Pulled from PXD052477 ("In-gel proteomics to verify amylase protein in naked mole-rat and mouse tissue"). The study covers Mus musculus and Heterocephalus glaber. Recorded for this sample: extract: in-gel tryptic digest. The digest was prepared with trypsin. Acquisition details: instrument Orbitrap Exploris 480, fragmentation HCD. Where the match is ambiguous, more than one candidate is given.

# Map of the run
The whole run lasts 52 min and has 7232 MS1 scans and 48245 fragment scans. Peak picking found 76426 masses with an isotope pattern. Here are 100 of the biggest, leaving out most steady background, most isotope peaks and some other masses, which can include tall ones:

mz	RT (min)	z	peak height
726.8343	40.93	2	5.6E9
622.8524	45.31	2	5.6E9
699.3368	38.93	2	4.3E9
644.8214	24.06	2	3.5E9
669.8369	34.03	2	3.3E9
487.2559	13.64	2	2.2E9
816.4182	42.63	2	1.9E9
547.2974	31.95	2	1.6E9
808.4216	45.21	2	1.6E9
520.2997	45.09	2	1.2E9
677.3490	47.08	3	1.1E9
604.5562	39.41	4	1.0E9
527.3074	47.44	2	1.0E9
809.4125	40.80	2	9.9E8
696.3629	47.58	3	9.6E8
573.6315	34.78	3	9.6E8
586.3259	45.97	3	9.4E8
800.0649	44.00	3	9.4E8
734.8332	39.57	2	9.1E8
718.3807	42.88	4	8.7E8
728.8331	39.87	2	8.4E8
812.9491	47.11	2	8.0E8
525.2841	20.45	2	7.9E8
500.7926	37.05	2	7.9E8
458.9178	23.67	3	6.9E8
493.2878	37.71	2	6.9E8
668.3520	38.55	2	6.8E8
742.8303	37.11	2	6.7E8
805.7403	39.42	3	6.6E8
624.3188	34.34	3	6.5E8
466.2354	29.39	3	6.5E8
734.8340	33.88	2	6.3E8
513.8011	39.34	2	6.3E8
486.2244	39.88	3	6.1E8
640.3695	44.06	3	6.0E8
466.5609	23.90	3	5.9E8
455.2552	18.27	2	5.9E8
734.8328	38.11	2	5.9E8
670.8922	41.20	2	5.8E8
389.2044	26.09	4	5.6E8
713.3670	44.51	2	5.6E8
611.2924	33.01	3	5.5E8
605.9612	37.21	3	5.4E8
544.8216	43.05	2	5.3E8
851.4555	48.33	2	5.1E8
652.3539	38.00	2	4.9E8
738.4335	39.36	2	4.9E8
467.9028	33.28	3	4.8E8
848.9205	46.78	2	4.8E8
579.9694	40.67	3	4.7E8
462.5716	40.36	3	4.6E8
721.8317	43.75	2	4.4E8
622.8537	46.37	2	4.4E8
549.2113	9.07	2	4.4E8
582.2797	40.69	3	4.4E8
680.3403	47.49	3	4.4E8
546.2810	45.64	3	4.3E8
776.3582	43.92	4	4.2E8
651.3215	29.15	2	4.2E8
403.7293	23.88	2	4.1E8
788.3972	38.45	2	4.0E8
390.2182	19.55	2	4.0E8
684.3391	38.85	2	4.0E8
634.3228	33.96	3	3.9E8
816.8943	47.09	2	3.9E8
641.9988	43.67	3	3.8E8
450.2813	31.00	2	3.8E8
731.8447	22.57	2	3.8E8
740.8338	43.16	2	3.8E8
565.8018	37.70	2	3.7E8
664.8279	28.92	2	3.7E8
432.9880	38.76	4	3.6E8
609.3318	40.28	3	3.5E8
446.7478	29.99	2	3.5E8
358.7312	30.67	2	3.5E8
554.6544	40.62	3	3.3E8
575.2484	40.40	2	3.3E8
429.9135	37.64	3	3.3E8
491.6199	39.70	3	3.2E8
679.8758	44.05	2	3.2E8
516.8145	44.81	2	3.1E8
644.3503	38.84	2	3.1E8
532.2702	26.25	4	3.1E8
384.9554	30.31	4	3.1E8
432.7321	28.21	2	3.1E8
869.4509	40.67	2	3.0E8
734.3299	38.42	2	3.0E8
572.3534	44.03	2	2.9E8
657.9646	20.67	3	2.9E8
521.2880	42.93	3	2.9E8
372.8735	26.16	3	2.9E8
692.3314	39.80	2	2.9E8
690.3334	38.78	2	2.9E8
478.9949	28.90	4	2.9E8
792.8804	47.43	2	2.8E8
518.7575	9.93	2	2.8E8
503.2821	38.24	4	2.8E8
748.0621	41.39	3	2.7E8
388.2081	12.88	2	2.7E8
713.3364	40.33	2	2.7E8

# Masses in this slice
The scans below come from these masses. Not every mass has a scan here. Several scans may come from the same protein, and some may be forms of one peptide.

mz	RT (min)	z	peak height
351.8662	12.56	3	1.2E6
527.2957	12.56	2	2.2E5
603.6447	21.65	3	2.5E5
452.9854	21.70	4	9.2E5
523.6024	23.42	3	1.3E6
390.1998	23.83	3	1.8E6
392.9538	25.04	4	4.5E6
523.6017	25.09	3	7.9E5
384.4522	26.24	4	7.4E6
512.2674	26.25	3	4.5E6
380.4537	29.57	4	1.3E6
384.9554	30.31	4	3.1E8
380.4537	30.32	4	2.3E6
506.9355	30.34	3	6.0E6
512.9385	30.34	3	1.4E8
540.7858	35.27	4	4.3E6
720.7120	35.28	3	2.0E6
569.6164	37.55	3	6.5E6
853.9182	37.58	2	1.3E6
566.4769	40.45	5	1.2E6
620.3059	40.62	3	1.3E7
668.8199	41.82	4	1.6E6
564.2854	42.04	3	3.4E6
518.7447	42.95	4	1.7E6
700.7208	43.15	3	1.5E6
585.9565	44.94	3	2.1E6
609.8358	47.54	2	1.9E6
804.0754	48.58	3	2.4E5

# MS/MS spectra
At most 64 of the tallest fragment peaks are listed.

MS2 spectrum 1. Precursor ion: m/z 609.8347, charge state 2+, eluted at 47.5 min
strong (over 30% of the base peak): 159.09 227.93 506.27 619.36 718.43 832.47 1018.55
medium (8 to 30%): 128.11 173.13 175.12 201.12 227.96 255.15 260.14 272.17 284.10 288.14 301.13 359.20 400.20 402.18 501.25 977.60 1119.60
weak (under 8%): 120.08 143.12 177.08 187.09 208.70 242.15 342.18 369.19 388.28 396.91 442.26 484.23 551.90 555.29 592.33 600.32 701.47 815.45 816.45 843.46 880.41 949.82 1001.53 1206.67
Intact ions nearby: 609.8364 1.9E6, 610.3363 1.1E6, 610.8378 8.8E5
Annotated peaks:
- Imm-F, 120.08
- Imm-W, 159.09
- a2, 173.13
- y1, 175.12
- b2, 201.12
- y2-NH3, 255.15
- TW-CO internal, 260.14
- y2, 272.17
- TW internal, 288.14
- WN internal, 301.13
- y3-NH3, 342.18
- y3, 359.20
- b3-H2O, 369.19
- WNV internal, 400.20
- TWN internal, 402.18
- b4, 501.25
- y4, 506.27
- b5, 600.32
- y5, 619.36
- y6, 718.43
- y7-NH3, 815.45
- y7-NH3 isotope, 816.45
- y7, 832.47
- y8-NH3, 1001.53
- y8, 1018.55
- y9, 1119.60
Best match: VTWNVLFSPR
P(correct): 99%

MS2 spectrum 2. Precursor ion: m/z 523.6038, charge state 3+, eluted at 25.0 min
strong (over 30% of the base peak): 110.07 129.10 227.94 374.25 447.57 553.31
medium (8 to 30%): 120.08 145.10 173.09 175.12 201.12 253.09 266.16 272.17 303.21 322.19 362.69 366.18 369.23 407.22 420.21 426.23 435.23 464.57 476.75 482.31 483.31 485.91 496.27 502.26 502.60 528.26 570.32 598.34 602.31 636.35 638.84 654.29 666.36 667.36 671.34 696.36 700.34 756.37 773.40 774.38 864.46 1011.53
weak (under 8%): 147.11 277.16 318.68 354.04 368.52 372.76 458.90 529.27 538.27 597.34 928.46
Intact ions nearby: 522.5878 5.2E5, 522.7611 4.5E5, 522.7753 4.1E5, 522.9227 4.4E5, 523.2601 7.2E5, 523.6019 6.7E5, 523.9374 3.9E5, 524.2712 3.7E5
Annotated peaks:
- Imm-H, 110.07
- Imm-F, 120.08
- y1, 175.12
- a2, 201.12
- y2, 303.21
- b3, 366.18
- y3, 374.25
- y6++, 407.22
- b7++, 435.23
- y10+++, 447.57
- y11+++, 485.91
- DHKF internal, 528.26
- y8++, 538.27
- y9++, 602.31
- y5, 700.34
- b6, 756.37
- y7, 928.46
Best match: LDHKFDLM(diox)YAKR
P(correct): 90%

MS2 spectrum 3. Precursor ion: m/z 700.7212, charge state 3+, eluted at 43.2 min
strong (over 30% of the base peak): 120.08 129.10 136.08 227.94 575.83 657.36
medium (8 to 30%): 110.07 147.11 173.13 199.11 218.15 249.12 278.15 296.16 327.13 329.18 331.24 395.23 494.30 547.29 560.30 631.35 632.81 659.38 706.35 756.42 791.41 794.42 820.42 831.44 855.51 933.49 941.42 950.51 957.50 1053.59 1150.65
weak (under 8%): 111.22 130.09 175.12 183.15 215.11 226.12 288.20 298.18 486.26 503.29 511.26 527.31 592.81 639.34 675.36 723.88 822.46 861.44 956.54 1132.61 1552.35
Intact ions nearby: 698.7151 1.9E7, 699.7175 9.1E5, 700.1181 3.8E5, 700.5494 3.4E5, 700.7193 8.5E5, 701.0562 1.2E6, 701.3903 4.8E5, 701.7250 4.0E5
Annotated peaks:
- Imm-F, 120.08
- y1-H2O, 129.10
- y1-NH3, 130.09
- Imm-Y, 136.08
- y1, 147.11
- PT internal, 199.11
- y2, 218.15
- QP internal, 226.12
- PPT-H2O internal, 278.15
- PPT internal, 296.16
- PGGD internal, 327.13
- y7++, 329.18
- y3, 331.24
- PPTV internal, 395.23
- y5-NH3, 486.26
- PPTVV internal, 494.30
- y5, 503.29
- PGGDLA internal, 511.26
- y11++, 527.31
- y6, 560.30
- y12++, 575.83
- y13-NH3++, 631.35
- y7-H2O, 639.34
- y7, 657.36
- b6, 659.38
- y8, 756.42
- b7, 822.46
- b8-NH3, 933.49
- b8, 950.51
- y10, 956.54
- y11, 1053.59
- y12, 1150.65
Best match: FKVGINYQPPTVVPGGDLAK
P(correct): 99%

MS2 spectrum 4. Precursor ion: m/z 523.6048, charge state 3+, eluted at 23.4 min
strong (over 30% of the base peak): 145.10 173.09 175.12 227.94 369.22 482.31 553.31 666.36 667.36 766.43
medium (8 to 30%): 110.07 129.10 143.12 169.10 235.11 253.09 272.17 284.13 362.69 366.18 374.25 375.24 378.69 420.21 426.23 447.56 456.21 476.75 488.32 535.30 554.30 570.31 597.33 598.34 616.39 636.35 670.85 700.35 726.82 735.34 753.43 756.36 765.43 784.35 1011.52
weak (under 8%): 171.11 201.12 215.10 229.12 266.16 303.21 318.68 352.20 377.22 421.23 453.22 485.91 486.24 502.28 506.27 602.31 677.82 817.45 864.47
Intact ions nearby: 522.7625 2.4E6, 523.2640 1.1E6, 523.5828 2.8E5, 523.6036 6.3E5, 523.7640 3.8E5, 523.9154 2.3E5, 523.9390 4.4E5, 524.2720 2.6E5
The same precursor as scan 2, but 2 min earlier. The peaks in common include scan 2's b3, y1, y2, y3, y5, y9++ and y10+++.
Annotated peaks:
- Imm-H, 110.07
- y1, 175.12
- a2, 201.12
- b2, 229.12
- y2, 303.21
- b3, 366.18
- y3, 374.25
- b6++, 378.69
- y10+++, 447.56
- y9++, 602.31
- y5, 700.35
Best match: LDHKFDLM(diox)YAKR
P(correct): 70%
Competing matches: something else [30%]

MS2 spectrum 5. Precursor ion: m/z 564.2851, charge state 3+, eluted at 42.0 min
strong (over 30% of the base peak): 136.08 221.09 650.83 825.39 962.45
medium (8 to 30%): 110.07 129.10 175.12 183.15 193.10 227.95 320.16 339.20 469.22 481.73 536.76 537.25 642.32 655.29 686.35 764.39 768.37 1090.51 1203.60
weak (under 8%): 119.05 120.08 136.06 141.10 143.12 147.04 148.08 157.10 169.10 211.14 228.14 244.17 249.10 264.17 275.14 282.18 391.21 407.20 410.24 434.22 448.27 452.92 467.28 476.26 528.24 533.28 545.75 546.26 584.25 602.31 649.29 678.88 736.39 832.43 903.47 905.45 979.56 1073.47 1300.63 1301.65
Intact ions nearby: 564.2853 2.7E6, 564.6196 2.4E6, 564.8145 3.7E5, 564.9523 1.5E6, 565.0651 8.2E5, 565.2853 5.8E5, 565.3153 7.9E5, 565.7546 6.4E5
Annotated peaks:
- Imm-H, 110.07
- GV-CO internal, 129.10
- Imm-Y, 136.08
- AP-CO internal, 141.10
- GV internal, 157.10
- AP internal, 169.10
- y1, 175.12
- PL-CO internal, 183.15
- a2, 193.10
- PL internal, 211.14
- b2, 221.09
- GVA internal, 228.14
- APL internal, 282.18
- b3, 320.16
- PLQ internal, 339.20
- APLQ internal, 410.24
- y3, 469.22
- PLQH internal, 476.26
- y8++, 481.73
- PLQHG internal, 533.28
- y9-H2O++, 536.76
- y9-NH3++, 537.25
- y9++, 545.75
- y4, 584.25
- y10++, 602.31
- y11-NH3++, 642.32
- y11++, 650.83
- y5, 655.29
- y12++, 686.35
- y14++, 764.39
- y6, 768.37
- y7, 825.39
- y8, 962.45
- y9, 1090.51
- y10, 1203.60
Best match: YGVAPLQHGLADYMR
P(correct): 99%

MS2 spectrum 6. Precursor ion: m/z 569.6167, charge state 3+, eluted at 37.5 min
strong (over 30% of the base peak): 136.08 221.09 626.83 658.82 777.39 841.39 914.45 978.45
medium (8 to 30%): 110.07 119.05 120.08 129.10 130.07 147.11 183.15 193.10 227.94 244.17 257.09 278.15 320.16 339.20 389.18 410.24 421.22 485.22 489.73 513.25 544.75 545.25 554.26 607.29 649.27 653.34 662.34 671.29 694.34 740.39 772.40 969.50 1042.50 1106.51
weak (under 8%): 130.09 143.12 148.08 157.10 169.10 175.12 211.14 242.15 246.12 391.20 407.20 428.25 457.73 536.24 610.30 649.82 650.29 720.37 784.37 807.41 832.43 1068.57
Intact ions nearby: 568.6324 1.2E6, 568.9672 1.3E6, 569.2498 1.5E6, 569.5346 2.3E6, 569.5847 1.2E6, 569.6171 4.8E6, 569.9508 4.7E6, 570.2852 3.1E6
Relative to scan 5, the neutral mass is about 15.99 Da heavier. The peaks in common include that scan's b2, b3 and y1. Shifted by that mass: scan 5's y3 to 485.22, y5 to 671.29, y6 to 784.37, y7 to 841.39, y8 to 978.45.
Annotated peaks:
- Imm-H, 110.07
- GV-CO internal, 129.10
- Imm-Y, 136.08
- GV internal, 157.10
- AP internal, 169.10
- y1, 175.12
- PL-CO internal, 183.15
- a2, 193.10
- PL internal, 211.14
- b2, 221.09
- LQ internal, 242.15
- b3, 320.16
- PLQ internal, 339.20
- b4, 391.20
- APLQ internal, 410.24
- y3-CH4SO, 421.22
- y8-CH4SO++, 457.73
- y3, 485.22
- y8++, 489.73
- y9-H2O++, 544.75
- y9-NH3++, 545.25
- y5-CH4SO, 607.29
- y10++, 610.30
- y11-CH4SO++, 626.83
- y11-H2O++, 649.82
- y11++, 658.82
- y12-CH4SO++, 662.34
- y5, 671.29
- y12++, 694.34
- y6-CH4SO, 720.37
- y14-CH4SO++, 740.39
- y14++, 772.40
- y7-CH4SO, 777.39
- y6, 784.37
- y7, 841.39
- y8-CH4SO, 914.45
- y8, 978.45
- y9-CH4SO, 1042.50
- y9, 1106.51
Best match: YGVAPLQHGLADYM(ox)R
P(correct): 99%

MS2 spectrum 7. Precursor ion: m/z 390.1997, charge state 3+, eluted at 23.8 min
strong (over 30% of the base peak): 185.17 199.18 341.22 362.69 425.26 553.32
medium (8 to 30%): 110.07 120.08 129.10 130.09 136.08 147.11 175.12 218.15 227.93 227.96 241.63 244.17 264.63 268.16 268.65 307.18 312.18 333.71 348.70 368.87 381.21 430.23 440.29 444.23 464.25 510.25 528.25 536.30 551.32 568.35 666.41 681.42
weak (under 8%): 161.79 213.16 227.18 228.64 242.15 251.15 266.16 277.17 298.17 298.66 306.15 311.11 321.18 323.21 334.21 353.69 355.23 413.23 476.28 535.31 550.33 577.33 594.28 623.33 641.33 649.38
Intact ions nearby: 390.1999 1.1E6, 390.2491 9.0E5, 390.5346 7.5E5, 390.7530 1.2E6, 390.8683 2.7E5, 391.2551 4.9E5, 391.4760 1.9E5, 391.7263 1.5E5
Annotated peaks:
- Imm-H, 110.07
- Imm-F, 120.08
- y1-H2O, 129.10
- y1-NH3, 130.09
- Imm-Y, 136.08
- y1, 147.11
- y2, 218.15
- b4++, 264.63
- b2, 266.16
- b5++, 321.18
- prec-CH4SO+++, 368.87
- y3, 381.21
- b3, 413.23
- y4-CH4SO, 464.25
- b4-H2O, 510.25
- b4, 528.25
- y5-CH4SO, 577.33
- b5-H2O, 623.33
- b5, 641.33
Best match: HKFDLM(ox)YAK
P(correct): 99%

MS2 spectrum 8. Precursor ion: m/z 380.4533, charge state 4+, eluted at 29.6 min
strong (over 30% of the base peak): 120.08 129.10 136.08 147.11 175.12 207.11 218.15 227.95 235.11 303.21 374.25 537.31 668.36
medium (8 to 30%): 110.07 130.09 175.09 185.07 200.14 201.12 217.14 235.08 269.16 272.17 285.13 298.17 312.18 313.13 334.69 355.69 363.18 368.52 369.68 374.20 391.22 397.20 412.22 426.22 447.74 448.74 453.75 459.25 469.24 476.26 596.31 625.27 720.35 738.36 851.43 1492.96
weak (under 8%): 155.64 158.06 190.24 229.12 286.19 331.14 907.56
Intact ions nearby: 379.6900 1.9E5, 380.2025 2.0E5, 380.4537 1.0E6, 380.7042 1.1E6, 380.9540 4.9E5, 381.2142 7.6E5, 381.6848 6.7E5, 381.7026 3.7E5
Relative to scan 2, the neutral mass is about 50.01 Da lighter. Recurring here: scan 2's y1, y2 and y3. Moved by the same mass, divided by the ion's charge: scan 2's y11+++ to 469.24.
Annotated peaks:
- Imm-H, 110.07
- Imm-F, 120.08
- Imm-Y, 136.08
- y1, 175.12
- AK internal, 200.14
- DL-CO internal, 201.12
- YA-CO internal, 207.11
- DL internal, 229.12
- D(-h2o)H internal, 235.08
- YA internal, 235.11
- y4++, 269.16
- y2-NH3, 286.19
- y2, 303.21
- y5++, 334.69
- D(-h2o)HK internal, 363.18
- b6++, 369.68
- y3, 374.25
- y6++, 391.22
- b7++, 426.22
- y7++, 448.74
- y11+++, 469.24
- b4, 476.26
- y4, 537.31
- y5, 668.36
- b6-H2O, 720.35
- b6, 738.36
- b7, 851.43
Best match: LD(-h2o)HKFDLMYAKR
P(correct): 70%
Competing matches: LDHKFD(-h2o)LMYAKR [10%]; something else [20%]
The peaks do not settle the modification site.

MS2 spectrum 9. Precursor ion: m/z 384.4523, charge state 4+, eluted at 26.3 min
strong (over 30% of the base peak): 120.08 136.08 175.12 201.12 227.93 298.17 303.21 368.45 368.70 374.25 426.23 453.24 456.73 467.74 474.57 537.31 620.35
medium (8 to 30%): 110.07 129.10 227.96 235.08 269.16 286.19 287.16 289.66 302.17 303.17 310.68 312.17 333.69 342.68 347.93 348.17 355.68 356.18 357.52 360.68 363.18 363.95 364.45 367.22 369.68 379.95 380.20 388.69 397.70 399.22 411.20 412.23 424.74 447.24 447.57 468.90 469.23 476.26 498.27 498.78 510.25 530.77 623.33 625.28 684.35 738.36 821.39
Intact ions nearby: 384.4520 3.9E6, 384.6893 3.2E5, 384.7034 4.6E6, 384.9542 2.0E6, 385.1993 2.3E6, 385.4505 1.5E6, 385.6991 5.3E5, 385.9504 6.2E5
Relative to scan 2, this peptide measures about 34.01 Da lighter. The peaks in common include scan 2's y1, y2 and y3. Moved by the same mass, divided by the ion's charge: scan 2's y11+++ to 474.57.
Annotated peaks:
- Imm-H, 110.07
- Imm-F, 120.08
- Imm-Y, 136.08
- y1, 175.12
- D(-h2o)H internal, 235.08
- y4++, 269.16
- y2-NH3, 286.19
- y2, 303.21
- y5-CH4SO++, 310.68
- b5++, 312.17
- y5++, 342.68
- b3, 348.17
- b6-H2O++, 360.68
- D(-h2o)HK internal, 363.18
- y6-CH4SO++, 367.22
- prec-CH4SO++++, 368.45
- prec-CH4SO++++ isotope, 368.70
- b6++, 369.68
- y3, 374.25
- prec-H2O++++, 379.95
- prec-NH3++++, 380.20
- y6++, 399.22
- y7-CH4SO++, 424.74
- b7++, 426.23
- y7++, 456.73
- y11+++, 474.57
- b4, 476.26
- D(-h2o)HKF internal, 510.25
- y4, 537.31
- y5-CH4SO, 620.35
- b5, 623.33
- y5, 684.35
- b6, 738.36
Best match: LD(-h2o)HKFDLM(ox)YAKR
P(correct): 85%
Competing matches: something else [15%]

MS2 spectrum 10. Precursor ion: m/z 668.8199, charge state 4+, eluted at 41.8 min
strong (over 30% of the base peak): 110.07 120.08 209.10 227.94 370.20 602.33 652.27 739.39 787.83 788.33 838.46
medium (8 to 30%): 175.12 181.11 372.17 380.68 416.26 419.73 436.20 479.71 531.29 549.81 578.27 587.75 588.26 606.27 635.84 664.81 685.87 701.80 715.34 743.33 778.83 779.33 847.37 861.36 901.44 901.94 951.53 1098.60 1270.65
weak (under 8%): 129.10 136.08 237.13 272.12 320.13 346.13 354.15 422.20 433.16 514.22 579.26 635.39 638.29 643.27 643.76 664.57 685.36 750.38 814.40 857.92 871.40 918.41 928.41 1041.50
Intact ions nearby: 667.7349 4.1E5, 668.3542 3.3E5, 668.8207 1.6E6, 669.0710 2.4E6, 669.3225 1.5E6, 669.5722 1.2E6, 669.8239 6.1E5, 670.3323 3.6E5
Annotated peaks:
- Imm-H, 110.07
- Imm-F, 120.08
- Imm-Y, 136.08
- y1, 175.12
- a2, 181.11
- b2, 209.10
- VH internal, 237.13
- VGD internal, 272.12
- GDF internal, 320.13
- SEE internal, 346.13
- b3-H2O, 354.15
- y6++, 370.20
- b3, 372.17
- y3, 416.26
- y7++, 419.73
- SSEE internal, 433.16
- b7++, 436.20
- b8++, 479.71
- b9-H2O++, 514.22
- y4, 531.29
- y9++, 549.81
- a5, 578.27
- b10++, 587.75
- b5-H2O, 588.26
- y5, 602.33
- b5, 606.27
- y11++, 635.84
- b11-H2O++, 643.27
- b11-NH3++, 643.76
- b11++, 652.27
- prec-NH3++++, 664.57
- prec-NH3++++ isotope, 664.81
- y12++, 685.36
- y12++ isotope, 685.87
- b12++, 701.80
- a6, 715.34
- y6, 739.39
- b6, 743.33
- b14-H2O++, 778.83
- b14-NH3++, 779.33
- b14++, 787.83
- b14++ isotope, 788.33
- y14++, 814.40
- y7, 838.46
- y15++, 857.92
- b15++, 861.36
- b7, 871.40
- y16++, 901.44
- y16++ isotope, 901.94
- y8, 951.53
- y9, 1098.60
- y11, 1270.65
Best match: HAYSFHQSSEEVGDFLVHADLQR
P(correct): 99%

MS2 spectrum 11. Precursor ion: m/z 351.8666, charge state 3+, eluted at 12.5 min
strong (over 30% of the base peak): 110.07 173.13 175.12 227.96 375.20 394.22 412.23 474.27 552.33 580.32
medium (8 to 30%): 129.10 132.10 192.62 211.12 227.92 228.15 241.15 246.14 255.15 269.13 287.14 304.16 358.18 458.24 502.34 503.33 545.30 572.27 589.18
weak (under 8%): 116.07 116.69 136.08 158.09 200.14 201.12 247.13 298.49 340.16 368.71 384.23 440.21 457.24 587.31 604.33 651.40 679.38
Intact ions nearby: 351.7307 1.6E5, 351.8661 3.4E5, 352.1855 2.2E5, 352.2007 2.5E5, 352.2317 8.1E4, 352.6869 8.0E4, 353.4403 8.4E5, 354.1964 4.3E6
Annotated peaks:
- y1-NH3, 158.09
- y1, 175.12
- b2-NH3, 211.12
- b2, 228.15
- b5-H2O++, 246.14
- b5++, 255.15
- y2-NH3, 287.14
- y2, 304.16
- y3-NH3, 358.18
- y3, 375.20
- a4, 384.23
- b4-H2O, 394.22
- b4, 412.23
- y4-NH3, 457.24
- y4, 474.27
- y5, 545.30
- a6, 552.33
- b6, 580.32
Best match: ARPSPAVAER
P(correct): 99%

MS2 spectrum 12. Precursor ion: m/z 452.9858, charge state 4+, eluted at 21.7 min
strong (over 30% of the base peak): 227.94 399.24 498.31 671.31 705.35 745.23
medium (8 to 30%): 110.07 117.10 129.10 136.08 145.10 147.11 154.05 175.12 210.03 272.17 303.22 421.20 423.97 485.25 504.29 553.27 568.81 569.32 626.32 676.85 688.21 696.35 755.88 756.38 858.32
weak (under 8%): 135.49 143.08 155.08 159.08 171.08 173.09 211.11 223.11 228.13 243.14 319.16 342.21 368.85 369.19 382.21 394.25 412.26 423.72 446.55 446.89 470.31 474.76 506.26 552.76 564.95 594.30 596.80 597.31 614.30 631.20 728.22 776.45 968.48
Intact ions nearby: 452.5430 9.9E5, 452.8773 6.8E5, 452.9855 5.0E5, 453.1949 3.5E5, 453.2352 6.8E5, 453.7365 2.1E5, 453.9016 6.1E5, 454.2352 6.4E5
Annotated peaks:
- Imm-H, 110.07
- y1, 175.12
- b2-NH3, 211.11
- b2, 228.13
- b4-H2O, 382.21
- y8++, 504.29
- y4, 506.26
- y9++, 568.81
- y10++, 626.32
- y11++, 676.85
- y12-H2O++, 696.35
- y12++, 705.35
- y13++, 755.88
- y13++ isotope, 756.38
Best match: VQATGTDEVRVFHGHR
P(correct): 99%

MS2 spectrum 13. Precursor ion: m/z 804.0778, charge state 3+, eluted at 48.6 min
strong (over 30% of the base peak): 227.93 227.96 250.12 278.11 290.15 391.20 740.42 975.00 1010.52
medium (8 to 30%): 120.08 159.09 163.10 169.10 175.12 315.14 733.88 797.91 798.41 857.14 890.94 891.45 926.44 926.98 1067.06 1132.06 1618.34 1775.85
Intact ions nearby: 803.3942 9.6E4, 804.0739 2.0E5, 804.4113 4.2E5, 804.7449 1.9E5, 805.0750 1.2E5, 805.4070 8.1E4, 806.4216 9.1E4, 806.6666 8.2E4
Annotated peaks:
- Imm-W, 159.09
- AP internal, 169.10
- y1, 175.12
- a2, 250.12
- b2, 278.11
- y2, 290.15
- b3, 391.20
- y12++, 733.88
- y14++, 797.91
- y14++ isotope, 798.41
- y15++, 890.94
- y15++ isotope, 891.45
- y17++, 975.00
- y18++, 1010.52
- y19++, 1067.06
Best match: NYLAPAWGAPWIINNPARDDR
P(correct): 90%

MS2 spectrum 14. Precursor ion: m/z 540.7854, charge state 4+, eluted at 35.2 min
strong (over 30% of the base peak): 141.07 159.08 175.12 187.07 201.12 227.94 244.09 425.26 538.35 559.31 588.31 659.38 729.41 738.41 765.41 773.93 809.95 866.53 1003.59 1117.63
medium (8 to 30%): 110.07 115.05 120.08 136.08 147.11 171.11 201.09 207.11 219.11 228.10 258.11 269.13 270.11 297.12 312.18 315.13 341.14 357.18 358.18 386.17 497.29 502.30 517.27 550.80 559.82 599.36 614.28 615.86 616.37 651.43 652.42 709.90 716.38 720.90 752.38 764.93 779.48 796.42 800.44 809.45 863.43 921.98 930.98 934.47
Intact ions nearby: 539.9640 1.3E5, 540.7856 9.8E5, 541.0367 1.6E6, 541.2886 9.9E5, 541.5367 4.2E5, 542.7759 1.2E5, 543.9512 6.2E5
Annotated peaks:
- Imm-H, 110.07
- GG internal, 115.05
- a2, 159.08
- IG internal, 171.11
- y1, 175.12
- b2, 187.07
- EA internal, 201.09
- SI internal, 201.12
- GGE internal, 244.09
- GEA internal, 258.11
- y2, 312.18
- GGEA internal, 315.13
- b4, 357.18
- y3, 425.26
- y8++, 502.30
- y4, 538.35
- y9-NH3++, 550.80
- y9++, 559.31
- b7, 614.28
- y10++, 615.86
- y5, 651.43
- y11++, 659.38
- y12++, 709.90
- y13-H2O++, 729.41
- y13++, 738.41
- y14-H2O++, 764.93
- y14-NH3++, 765.41
- y14++, 773.93
- y6, 779.48
- y15-H2O++, 800.44
- y15++, 809.45
- y15++ isotope, 809.95
- y7, 866.53
- y18-H2O++, 921.98
- y18++, 930.98
- y8, 1003.59
- y9, 1117.63
Best match: ADIGGEAAGTSINHSQILLHR
P(correct): 99%
Probably co-isolated: FAFQAEVNR/2 at m/z 541.28, with b2 219.11, y4 517.27, y5 588.31, y6 716.38, y7 863.43, y8 934.47

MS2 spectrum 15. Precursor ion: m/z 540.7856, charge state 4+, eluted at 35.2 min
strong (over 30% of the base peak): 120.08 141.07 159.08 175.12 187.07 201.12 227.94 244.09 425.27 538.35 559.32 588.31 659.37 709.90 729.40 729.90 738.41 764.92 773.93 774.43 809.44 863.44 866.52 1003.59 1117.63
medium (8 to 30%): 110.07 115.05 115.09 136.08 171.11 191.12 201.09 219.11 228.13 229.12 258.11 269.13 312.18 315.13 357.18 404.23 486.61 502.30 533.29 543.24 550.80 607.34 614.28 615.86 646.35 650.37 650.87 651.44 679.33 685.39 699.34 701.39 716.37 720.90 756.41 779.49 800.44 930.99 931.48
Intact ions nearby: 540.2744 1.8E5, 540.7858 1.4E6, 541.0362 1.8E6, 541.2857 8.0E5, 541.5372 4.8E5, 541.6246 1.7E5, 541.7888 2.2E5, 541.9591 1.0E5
The same precursor as scan 14 and at about the same time. The peaks in common include that scan's y9++, y10++, y11++, y12++, y13++, y14++, y15++ and y18++.
Annotated peaks:
- Imm-H, 110.07
- GG internal, 115.05
- a2, 159.08
- IG internal, 171.11
- y1, 175.12
- b2, 187.07
- EA internal, 201.09
- SI internal, 201.12
- IN internal, 228.13
- DI internal, 229.12
- GGE internal, 244.09
- GEA internal, 258.11
- y2, 312.18
- GGEA internal, 315.13
- b4, 357.18
- y3, 425.27
- y8++, 502.30
- y4, 538.35
- b6, 543.24
- y9-NH3++, 550.80
- y9++, 559.32
- y10-NH3++, 607.34
- b7, 614.28
- y10++, 615.86
- y11-H2O++, 650.37
- y11-NH3++, 650.87
- y5, 651.44
- y11++, 659.37
- y12-NH3++, 701.39
- y12++, 709.90
- y13-H2O++, 729.40
- y13-NH3++, 729.90
- y13++, 738.41
- y14-H2O++, 764.92
- y14++, 773.93
- y14++ isotope, 774.43
- y6, 779.49
- y15-H2O++, 800.44
- y15++, 809.44
- y7, 866.52
- y18++, 930.99
- y8, 1003.59
- y9, 1117.63
Best match: ADIGGEAAGTSINHSQILLHR
P(correct): 99%

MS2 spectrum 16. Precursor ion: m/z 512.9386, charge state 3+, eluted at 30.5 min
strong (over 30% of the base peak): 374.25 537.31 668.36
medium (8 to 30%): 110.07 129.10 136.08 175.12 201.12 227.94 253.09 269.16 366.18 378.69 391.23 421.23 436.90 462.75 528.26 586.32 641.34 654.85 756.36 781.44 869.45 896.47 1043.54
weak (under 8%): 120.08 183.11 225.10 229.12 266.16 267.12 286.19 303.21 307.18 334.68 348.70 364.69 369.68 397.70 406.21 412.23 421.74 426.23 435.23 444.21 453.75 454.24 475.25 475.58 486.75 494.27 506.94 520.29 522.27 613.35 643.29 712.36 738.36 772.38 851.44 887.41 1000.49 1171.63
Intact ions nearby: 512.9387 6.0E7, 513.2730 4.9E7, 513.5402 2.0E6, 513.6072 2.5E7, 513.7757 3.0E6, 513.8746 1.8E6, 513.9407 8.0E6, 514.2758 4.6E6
Relative to scan 2, the neutral mass is about 32.00 Da lighter. The peaks in common include scan 2's b3, b6, b7++, y1, y2 and y3. Shifted by that mass, divided by the ion's charge: scan 2's y5 to 668.36, y6++ to 391.23, y7 to 896.47, y8++ to 522.27, y9++ to 586.32.
Annotated peaks:
- Imm-H, 110.07
- Imm-F, 120.08
- Imm-Y, 136.08
- y1, 175.12
- a2, 201.12
- DH-CO internal, 225.10
- b2, 229.12
- DH internal, 253.09
- HK internal, 266.16
- y4++, 269.16
- y2-NH3, 286.19
- y2, 303.21
- y5++, 334.68
- b3, 366.18
- b6-H2O++, 369.68
- y3, 374.25
- b6++, 378.69
- y6++, 391.23
- b7-H2O++, 426.23
- b7++, 435.23
- y10+++, 436.90
- y11+++, 475.25
- y11+++ isotope, 475.58
- b4, 494.27
- prec-H2O+++, 506.94
- y4-NH3, 520.29
- y8++, 522.27
- DHKF internal, 528.26
- y4, 537.31
- y9++, 586.32
- a5, 613.35
- b5, 641.34
- y10++, 654.85
- y5, 668.36
- y11++, 712.36
- b6-H2O, 738.36
- b6, 756.36
- y6, 781.44
- b7-H2O, 851.44
- b7, 869.45
- y7, 896.47
- b8, 1000.49
- y8, 1043.54
- y9, 1171.63
Best match: LDHKFDLMYAKR
P(correct): 99%

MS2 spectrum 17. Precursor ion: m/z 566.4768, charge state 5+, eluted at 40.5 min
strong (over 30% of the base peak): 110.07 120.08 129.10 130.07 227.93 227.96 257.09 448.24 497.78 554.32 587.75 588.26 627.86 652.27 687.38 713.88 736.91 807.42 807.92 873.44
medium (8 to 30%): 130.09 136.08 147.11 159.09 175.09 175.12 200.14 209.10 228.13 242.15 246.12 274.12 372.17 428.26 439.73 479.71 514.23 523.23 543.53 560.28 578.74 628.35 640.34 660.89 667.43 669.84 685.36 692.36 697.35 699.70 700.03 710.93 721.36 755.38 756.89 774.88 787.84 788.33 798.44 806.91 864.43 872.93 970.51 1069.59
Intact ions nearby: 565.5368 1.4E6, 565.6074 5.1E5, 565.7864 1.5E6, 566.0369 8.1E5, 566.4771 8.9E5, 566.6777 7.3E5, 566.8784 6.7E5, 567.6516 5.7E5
Compared with scan 10, the neutral mass is about 156.10 Da heavier. Shared peaks include scan 10's b2, b3, b8++, b10++, b11++, b14++ and y1. Moved by the same mass, divided by the ion's charge: scan 10's y4 to 687.38 (y5 here), y6++ to 448.24 (y7++ here), y7++ to 497.78 (y8++ here), y9++ to 627.86 (y10++ here), y11++ to 713.88 (y12++ here).
Annotated peaks:
- Imm-H, 110.07
- Imm-F, 120.08
- Imm-Y, 136.08
- y1, 175.12
- b2, 209.10
- LQ internal, 242.15
- b3, 372.17
- y7-NH3++, 439.73
- y7++, 448.24
- b8++, 479.71
- y8++, 497.78
- b9-H2O++, 514.23
- b9++, 523.23
- y9++, 554.32
- b10-H2O++, 578.74
- b10++, 587.75
- b5-H2O, 588.26
- y10++, 627.86
- b11++, 652.27
- y11++, 685.36
- y5, 687.38
- y12++, 713.88
- b14++, 787.84
Best match: HAYSFHQSSEEVGDFLVHADLQRR
P(correct): 99%

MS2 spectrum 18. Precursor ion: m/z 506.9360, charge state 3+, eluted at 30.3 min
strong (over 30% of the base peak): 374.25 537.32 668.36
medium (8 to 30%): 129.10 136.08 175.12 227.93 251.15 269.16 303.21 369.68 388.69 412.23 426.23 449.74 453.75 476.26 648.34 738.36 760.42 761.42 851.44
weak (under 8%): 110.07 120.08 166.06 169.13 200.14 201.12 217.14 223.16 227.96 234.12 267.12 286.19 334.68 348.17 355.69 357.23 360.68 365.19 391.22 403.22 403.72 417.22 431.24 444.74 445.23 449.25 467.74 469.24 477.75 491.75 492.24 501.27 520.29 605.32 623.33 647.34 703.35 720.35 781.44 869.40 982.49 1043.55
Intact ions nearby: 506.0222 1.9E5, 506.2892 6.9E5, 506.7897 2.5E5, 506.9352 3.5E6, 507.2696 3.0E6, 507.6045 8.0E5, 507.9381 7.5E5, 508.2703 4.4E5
Relative to scan 9, the neutral mass is about 15.99 Da lighter. Recurring here: that scan's b6, b6++, b7++, y1, y2, y3, y4 and y4++. Moved by the same mass, divided by the ion's charge: that scan's y5 to 668.36, y5++ to 334.68, y6++ to 391.22, y11+++ to 469.24.
Annotated peaks:
- Imm-H, 110.07
- Imm-F, 120.08
- Imm-Y, 136.08
- y1, 175.12
- AK internal, 200.14
- y4++, 269.16
- y2-NH3, 286.19
- y2, 303.21
- y5++, 334.68
- b3, 348.17
- y3-NH3, 357.23
- b6-H2O++, 360.68
- b6++, 369.68
- y3, 374.25
- y6++, 391.22
- b7-H2O++, 417.22
- b7++, 426.23
- y11+++, 469.24
- b4, 476.26
- b8++, 491.75
- y4-NH3, 520.29
- y4, 537.32
- b5-H2O, 605.32
- b5, 623.33
- y5, 668.36
- y11++, 703.35
- b6-H2O, 720.35
- b6, 738.36
- y6, 781.44
- b7, 851.44
- b8, 982.49
- y8, 1043.55
Best match: LD(-h2o)HKFDLMYAKR
P(correct): 85%
Competing matches: something else [15%]

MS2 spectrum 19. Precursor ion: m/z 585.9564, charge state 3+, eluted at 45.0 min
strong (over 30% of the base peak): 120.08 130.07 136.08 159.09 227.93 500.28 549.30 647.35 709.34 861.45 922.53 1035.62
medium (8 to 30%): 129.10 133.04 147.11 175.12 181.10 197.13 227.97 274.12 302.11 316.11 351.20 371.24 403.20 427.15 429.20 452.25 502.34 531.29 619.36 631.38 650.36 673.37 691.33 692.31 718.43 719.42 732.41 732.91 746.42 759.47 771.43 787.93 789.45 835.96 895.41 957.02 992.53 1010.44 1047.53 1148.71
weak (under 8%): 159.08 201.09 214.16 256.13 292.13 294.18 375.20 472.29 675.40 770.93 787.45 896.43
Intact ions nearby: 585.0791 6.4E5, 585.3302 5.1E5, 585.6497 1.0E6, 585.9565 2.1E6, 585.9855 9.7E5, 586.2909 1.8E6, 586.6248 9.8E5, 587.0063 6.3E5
Annotated peaks:
- Imm-F, 120.08
- y1-H2O, 129.10
- Imm-C(cam), 133.04
- y1, 147.11
- TG internal, 159.08
- Imm-W, 159.09
- PTG internal, 256.13
- DW-CO internal, 274.12
- y2, 294.18
- DW internal, 302.11
- y3, 351.20
- b3, 371.24
- PTGF internal, 403.20
- y4, 452.25
- a4, 472.29
- b4, 500.28
- y5-H2O, 531.29
- y5, 549.30
- a5, 619.36
- b5, 647.35
- y6-H2O, 691.33
- y6-NH3, 692.31
- y6, 709.34
- a6, 718.43
- b6, 746.42
- b7, 861.45
- y7, 895.41
- y8, 1010.44
- b8, 1047.53
Best match: RTIQ(deam)FVDWC(cam)PTGFK
P(correct): 99%

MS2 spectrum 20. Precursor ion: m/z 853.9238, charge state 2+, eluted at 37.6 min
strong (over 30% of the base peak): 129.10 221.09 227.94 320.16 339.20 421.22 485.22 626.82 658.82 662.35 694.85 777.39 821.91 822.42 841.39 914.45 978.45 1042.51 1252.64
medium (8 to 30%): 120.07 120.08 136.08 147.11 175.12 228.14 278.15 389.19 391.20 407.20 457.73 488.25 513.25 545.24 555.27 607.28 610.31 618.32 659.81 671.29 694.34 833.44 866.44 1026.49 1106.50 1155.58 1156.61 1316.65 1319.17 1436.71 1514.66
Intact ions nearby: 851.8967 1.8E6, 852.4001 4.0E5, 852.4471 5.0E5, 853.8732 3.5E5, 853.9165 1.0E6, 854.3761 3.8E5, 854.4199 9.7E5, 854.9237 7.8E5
The same neutral mass as scan 6, in a different charge state and at about the same time. The peaks in common include scan 6's y3, y5, y7, y8, y9, y10++, y11++ and y12++.
Annotated peaks:
- Imm-Y, 136.08
- y1, 175.12
- b2, 221.09
- GVA internal, 228.14
- b3, 320.16
- PLQ internal, 339.20
- b4, 391.20
- y3-CH4SO, 421.22
- y3, 485.22
- b5, 488.25
- y9-NH3++, 545.24
- y5-CH4SO, 607.28
- y10++, 610.31
- y11-CH4SO++, 626.82
- y11++, 658.82
- y12-CH4SO++, 662.35
- y5, 671.29
- y12++, 694.34
- y12++ isotope, 694.85
- y7-CH4SO, 777.39
- y7, 841.39
- b8, 866.44
- y8-CH4SO, 914.45
- y8, 978.45
- y9-CH4SO, 1042.51
- y9, 1106.50
- y11-CH4SO, 1252.64
- y11, 1316.65
Best match: YGVAPLQHGLADYM(ox)R
P(correct): 99%

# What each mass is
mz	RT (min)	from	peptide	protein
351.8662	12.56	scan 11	ARPSPAVAER	Btbd17
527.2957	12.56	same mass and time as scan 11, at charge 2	ARPSPAVAER	Btbd17
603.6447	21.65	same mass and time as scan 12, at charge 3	VQATGTDEVRVFHGHR	Btbd17
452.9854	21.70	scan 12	VQATGTDEVRVFHGHR	Btbd17
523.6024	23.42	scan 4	LDHKFDLM(diox)YAKR (uncertain)	Tuba1a (or a close relative), if the peptide is right
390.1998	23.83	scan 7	HKFDLM(ox)YAK	Tuba1a (or a close relative)
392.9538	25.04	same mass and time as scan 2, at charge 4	LDHKFDLM(diox)YAKR	Tuba1a (or a close relative)
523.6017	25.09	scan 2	LDHKFDLM(diox)YAKR	Tuba1a (or a close relative)
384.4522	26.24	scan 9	LD(-h2o)HKFDLM(ox)YAKR	Tuba1a (or a close relative)
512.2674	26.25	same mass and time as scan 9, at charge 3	LD(-h2o)HKFDLM(ox)YAKR	Tuba1a (or a close relative)
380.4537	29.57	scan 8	LD(-h2o)HKFDLMYAKR (uncertain)	Tuba1a (or a close relative), if the peptide is right
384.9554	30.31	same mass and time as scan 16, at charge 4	LDHKFDLMYAKR	Tuba1a (or a close relative)
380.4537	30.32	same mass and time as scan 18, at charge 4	LD(-h2o)HKFDLMYAKR	Tuba1a (or a close relative)
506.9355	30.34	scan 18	LD(-h2o)HKFDLMYAKR	Tuba1a (or a close relative)
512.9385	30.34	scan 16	LDHKFDLMYAKR	Tuba1a (or a close relative)
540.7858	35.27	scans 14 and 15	ADIGGEAAGTSINHSQILLHR	Btbd17
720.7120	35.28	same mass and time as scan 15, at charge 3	ADIGGEAAGTSINHSQILLHR	Btbd17
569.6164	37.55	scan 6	YGVAPLQHGLADYM(ox)R	Btbd17
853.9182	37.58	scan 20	YGVAPLQHGLADYM(ox)R	Btbd17
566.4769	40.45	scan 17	HAYSFHQSSEEVGDFLVHADLQRR	Btbd17
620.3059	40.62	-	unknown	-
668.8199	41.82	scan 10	HAYSFHQSSEEVGDFLVHADLQR	Btbd17
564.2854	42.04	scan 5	YGVAPLQHGLADYMR	Btbd17
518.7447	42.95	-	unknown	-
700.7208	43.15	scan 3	FKVGINYQPPTVVPGGDLAK	Tuba1a (or a close relative)
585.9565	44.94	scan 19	RTIQ(deam)FVDWC(cam)PTGFK	Tuba1a (or a close relative)
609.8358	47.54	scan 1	VTWNVLFSPR	Btbd17
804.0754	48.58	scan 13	NYLAPAWGAPWIINNPARDDR	Btbd17

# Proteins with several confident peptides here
- Scans 1, 5, 6, 10, 11, 12, 13, 14, 15, 17 and 20: 8 peptides of BTB/POZ domain-containing protein 17 (Btbd17, A0AAX6PWY0, Heterocephalus glaber). These scans cover residues 32-52, 69-84, 145-159, 242-251, 316-336, 355-364 and 428-451 of its 479 residues.
- Scans 2, 3, 7, 9, 16, 18 and 19: 4 peptides of Tubulin alpha-1A chain (Tuba1a, P68369, Mus musculus). These scans cover residues 339-370 and 391-402 of its 451 residues. Each could also come from a close relative. Scans 4 and 8 may belong here too.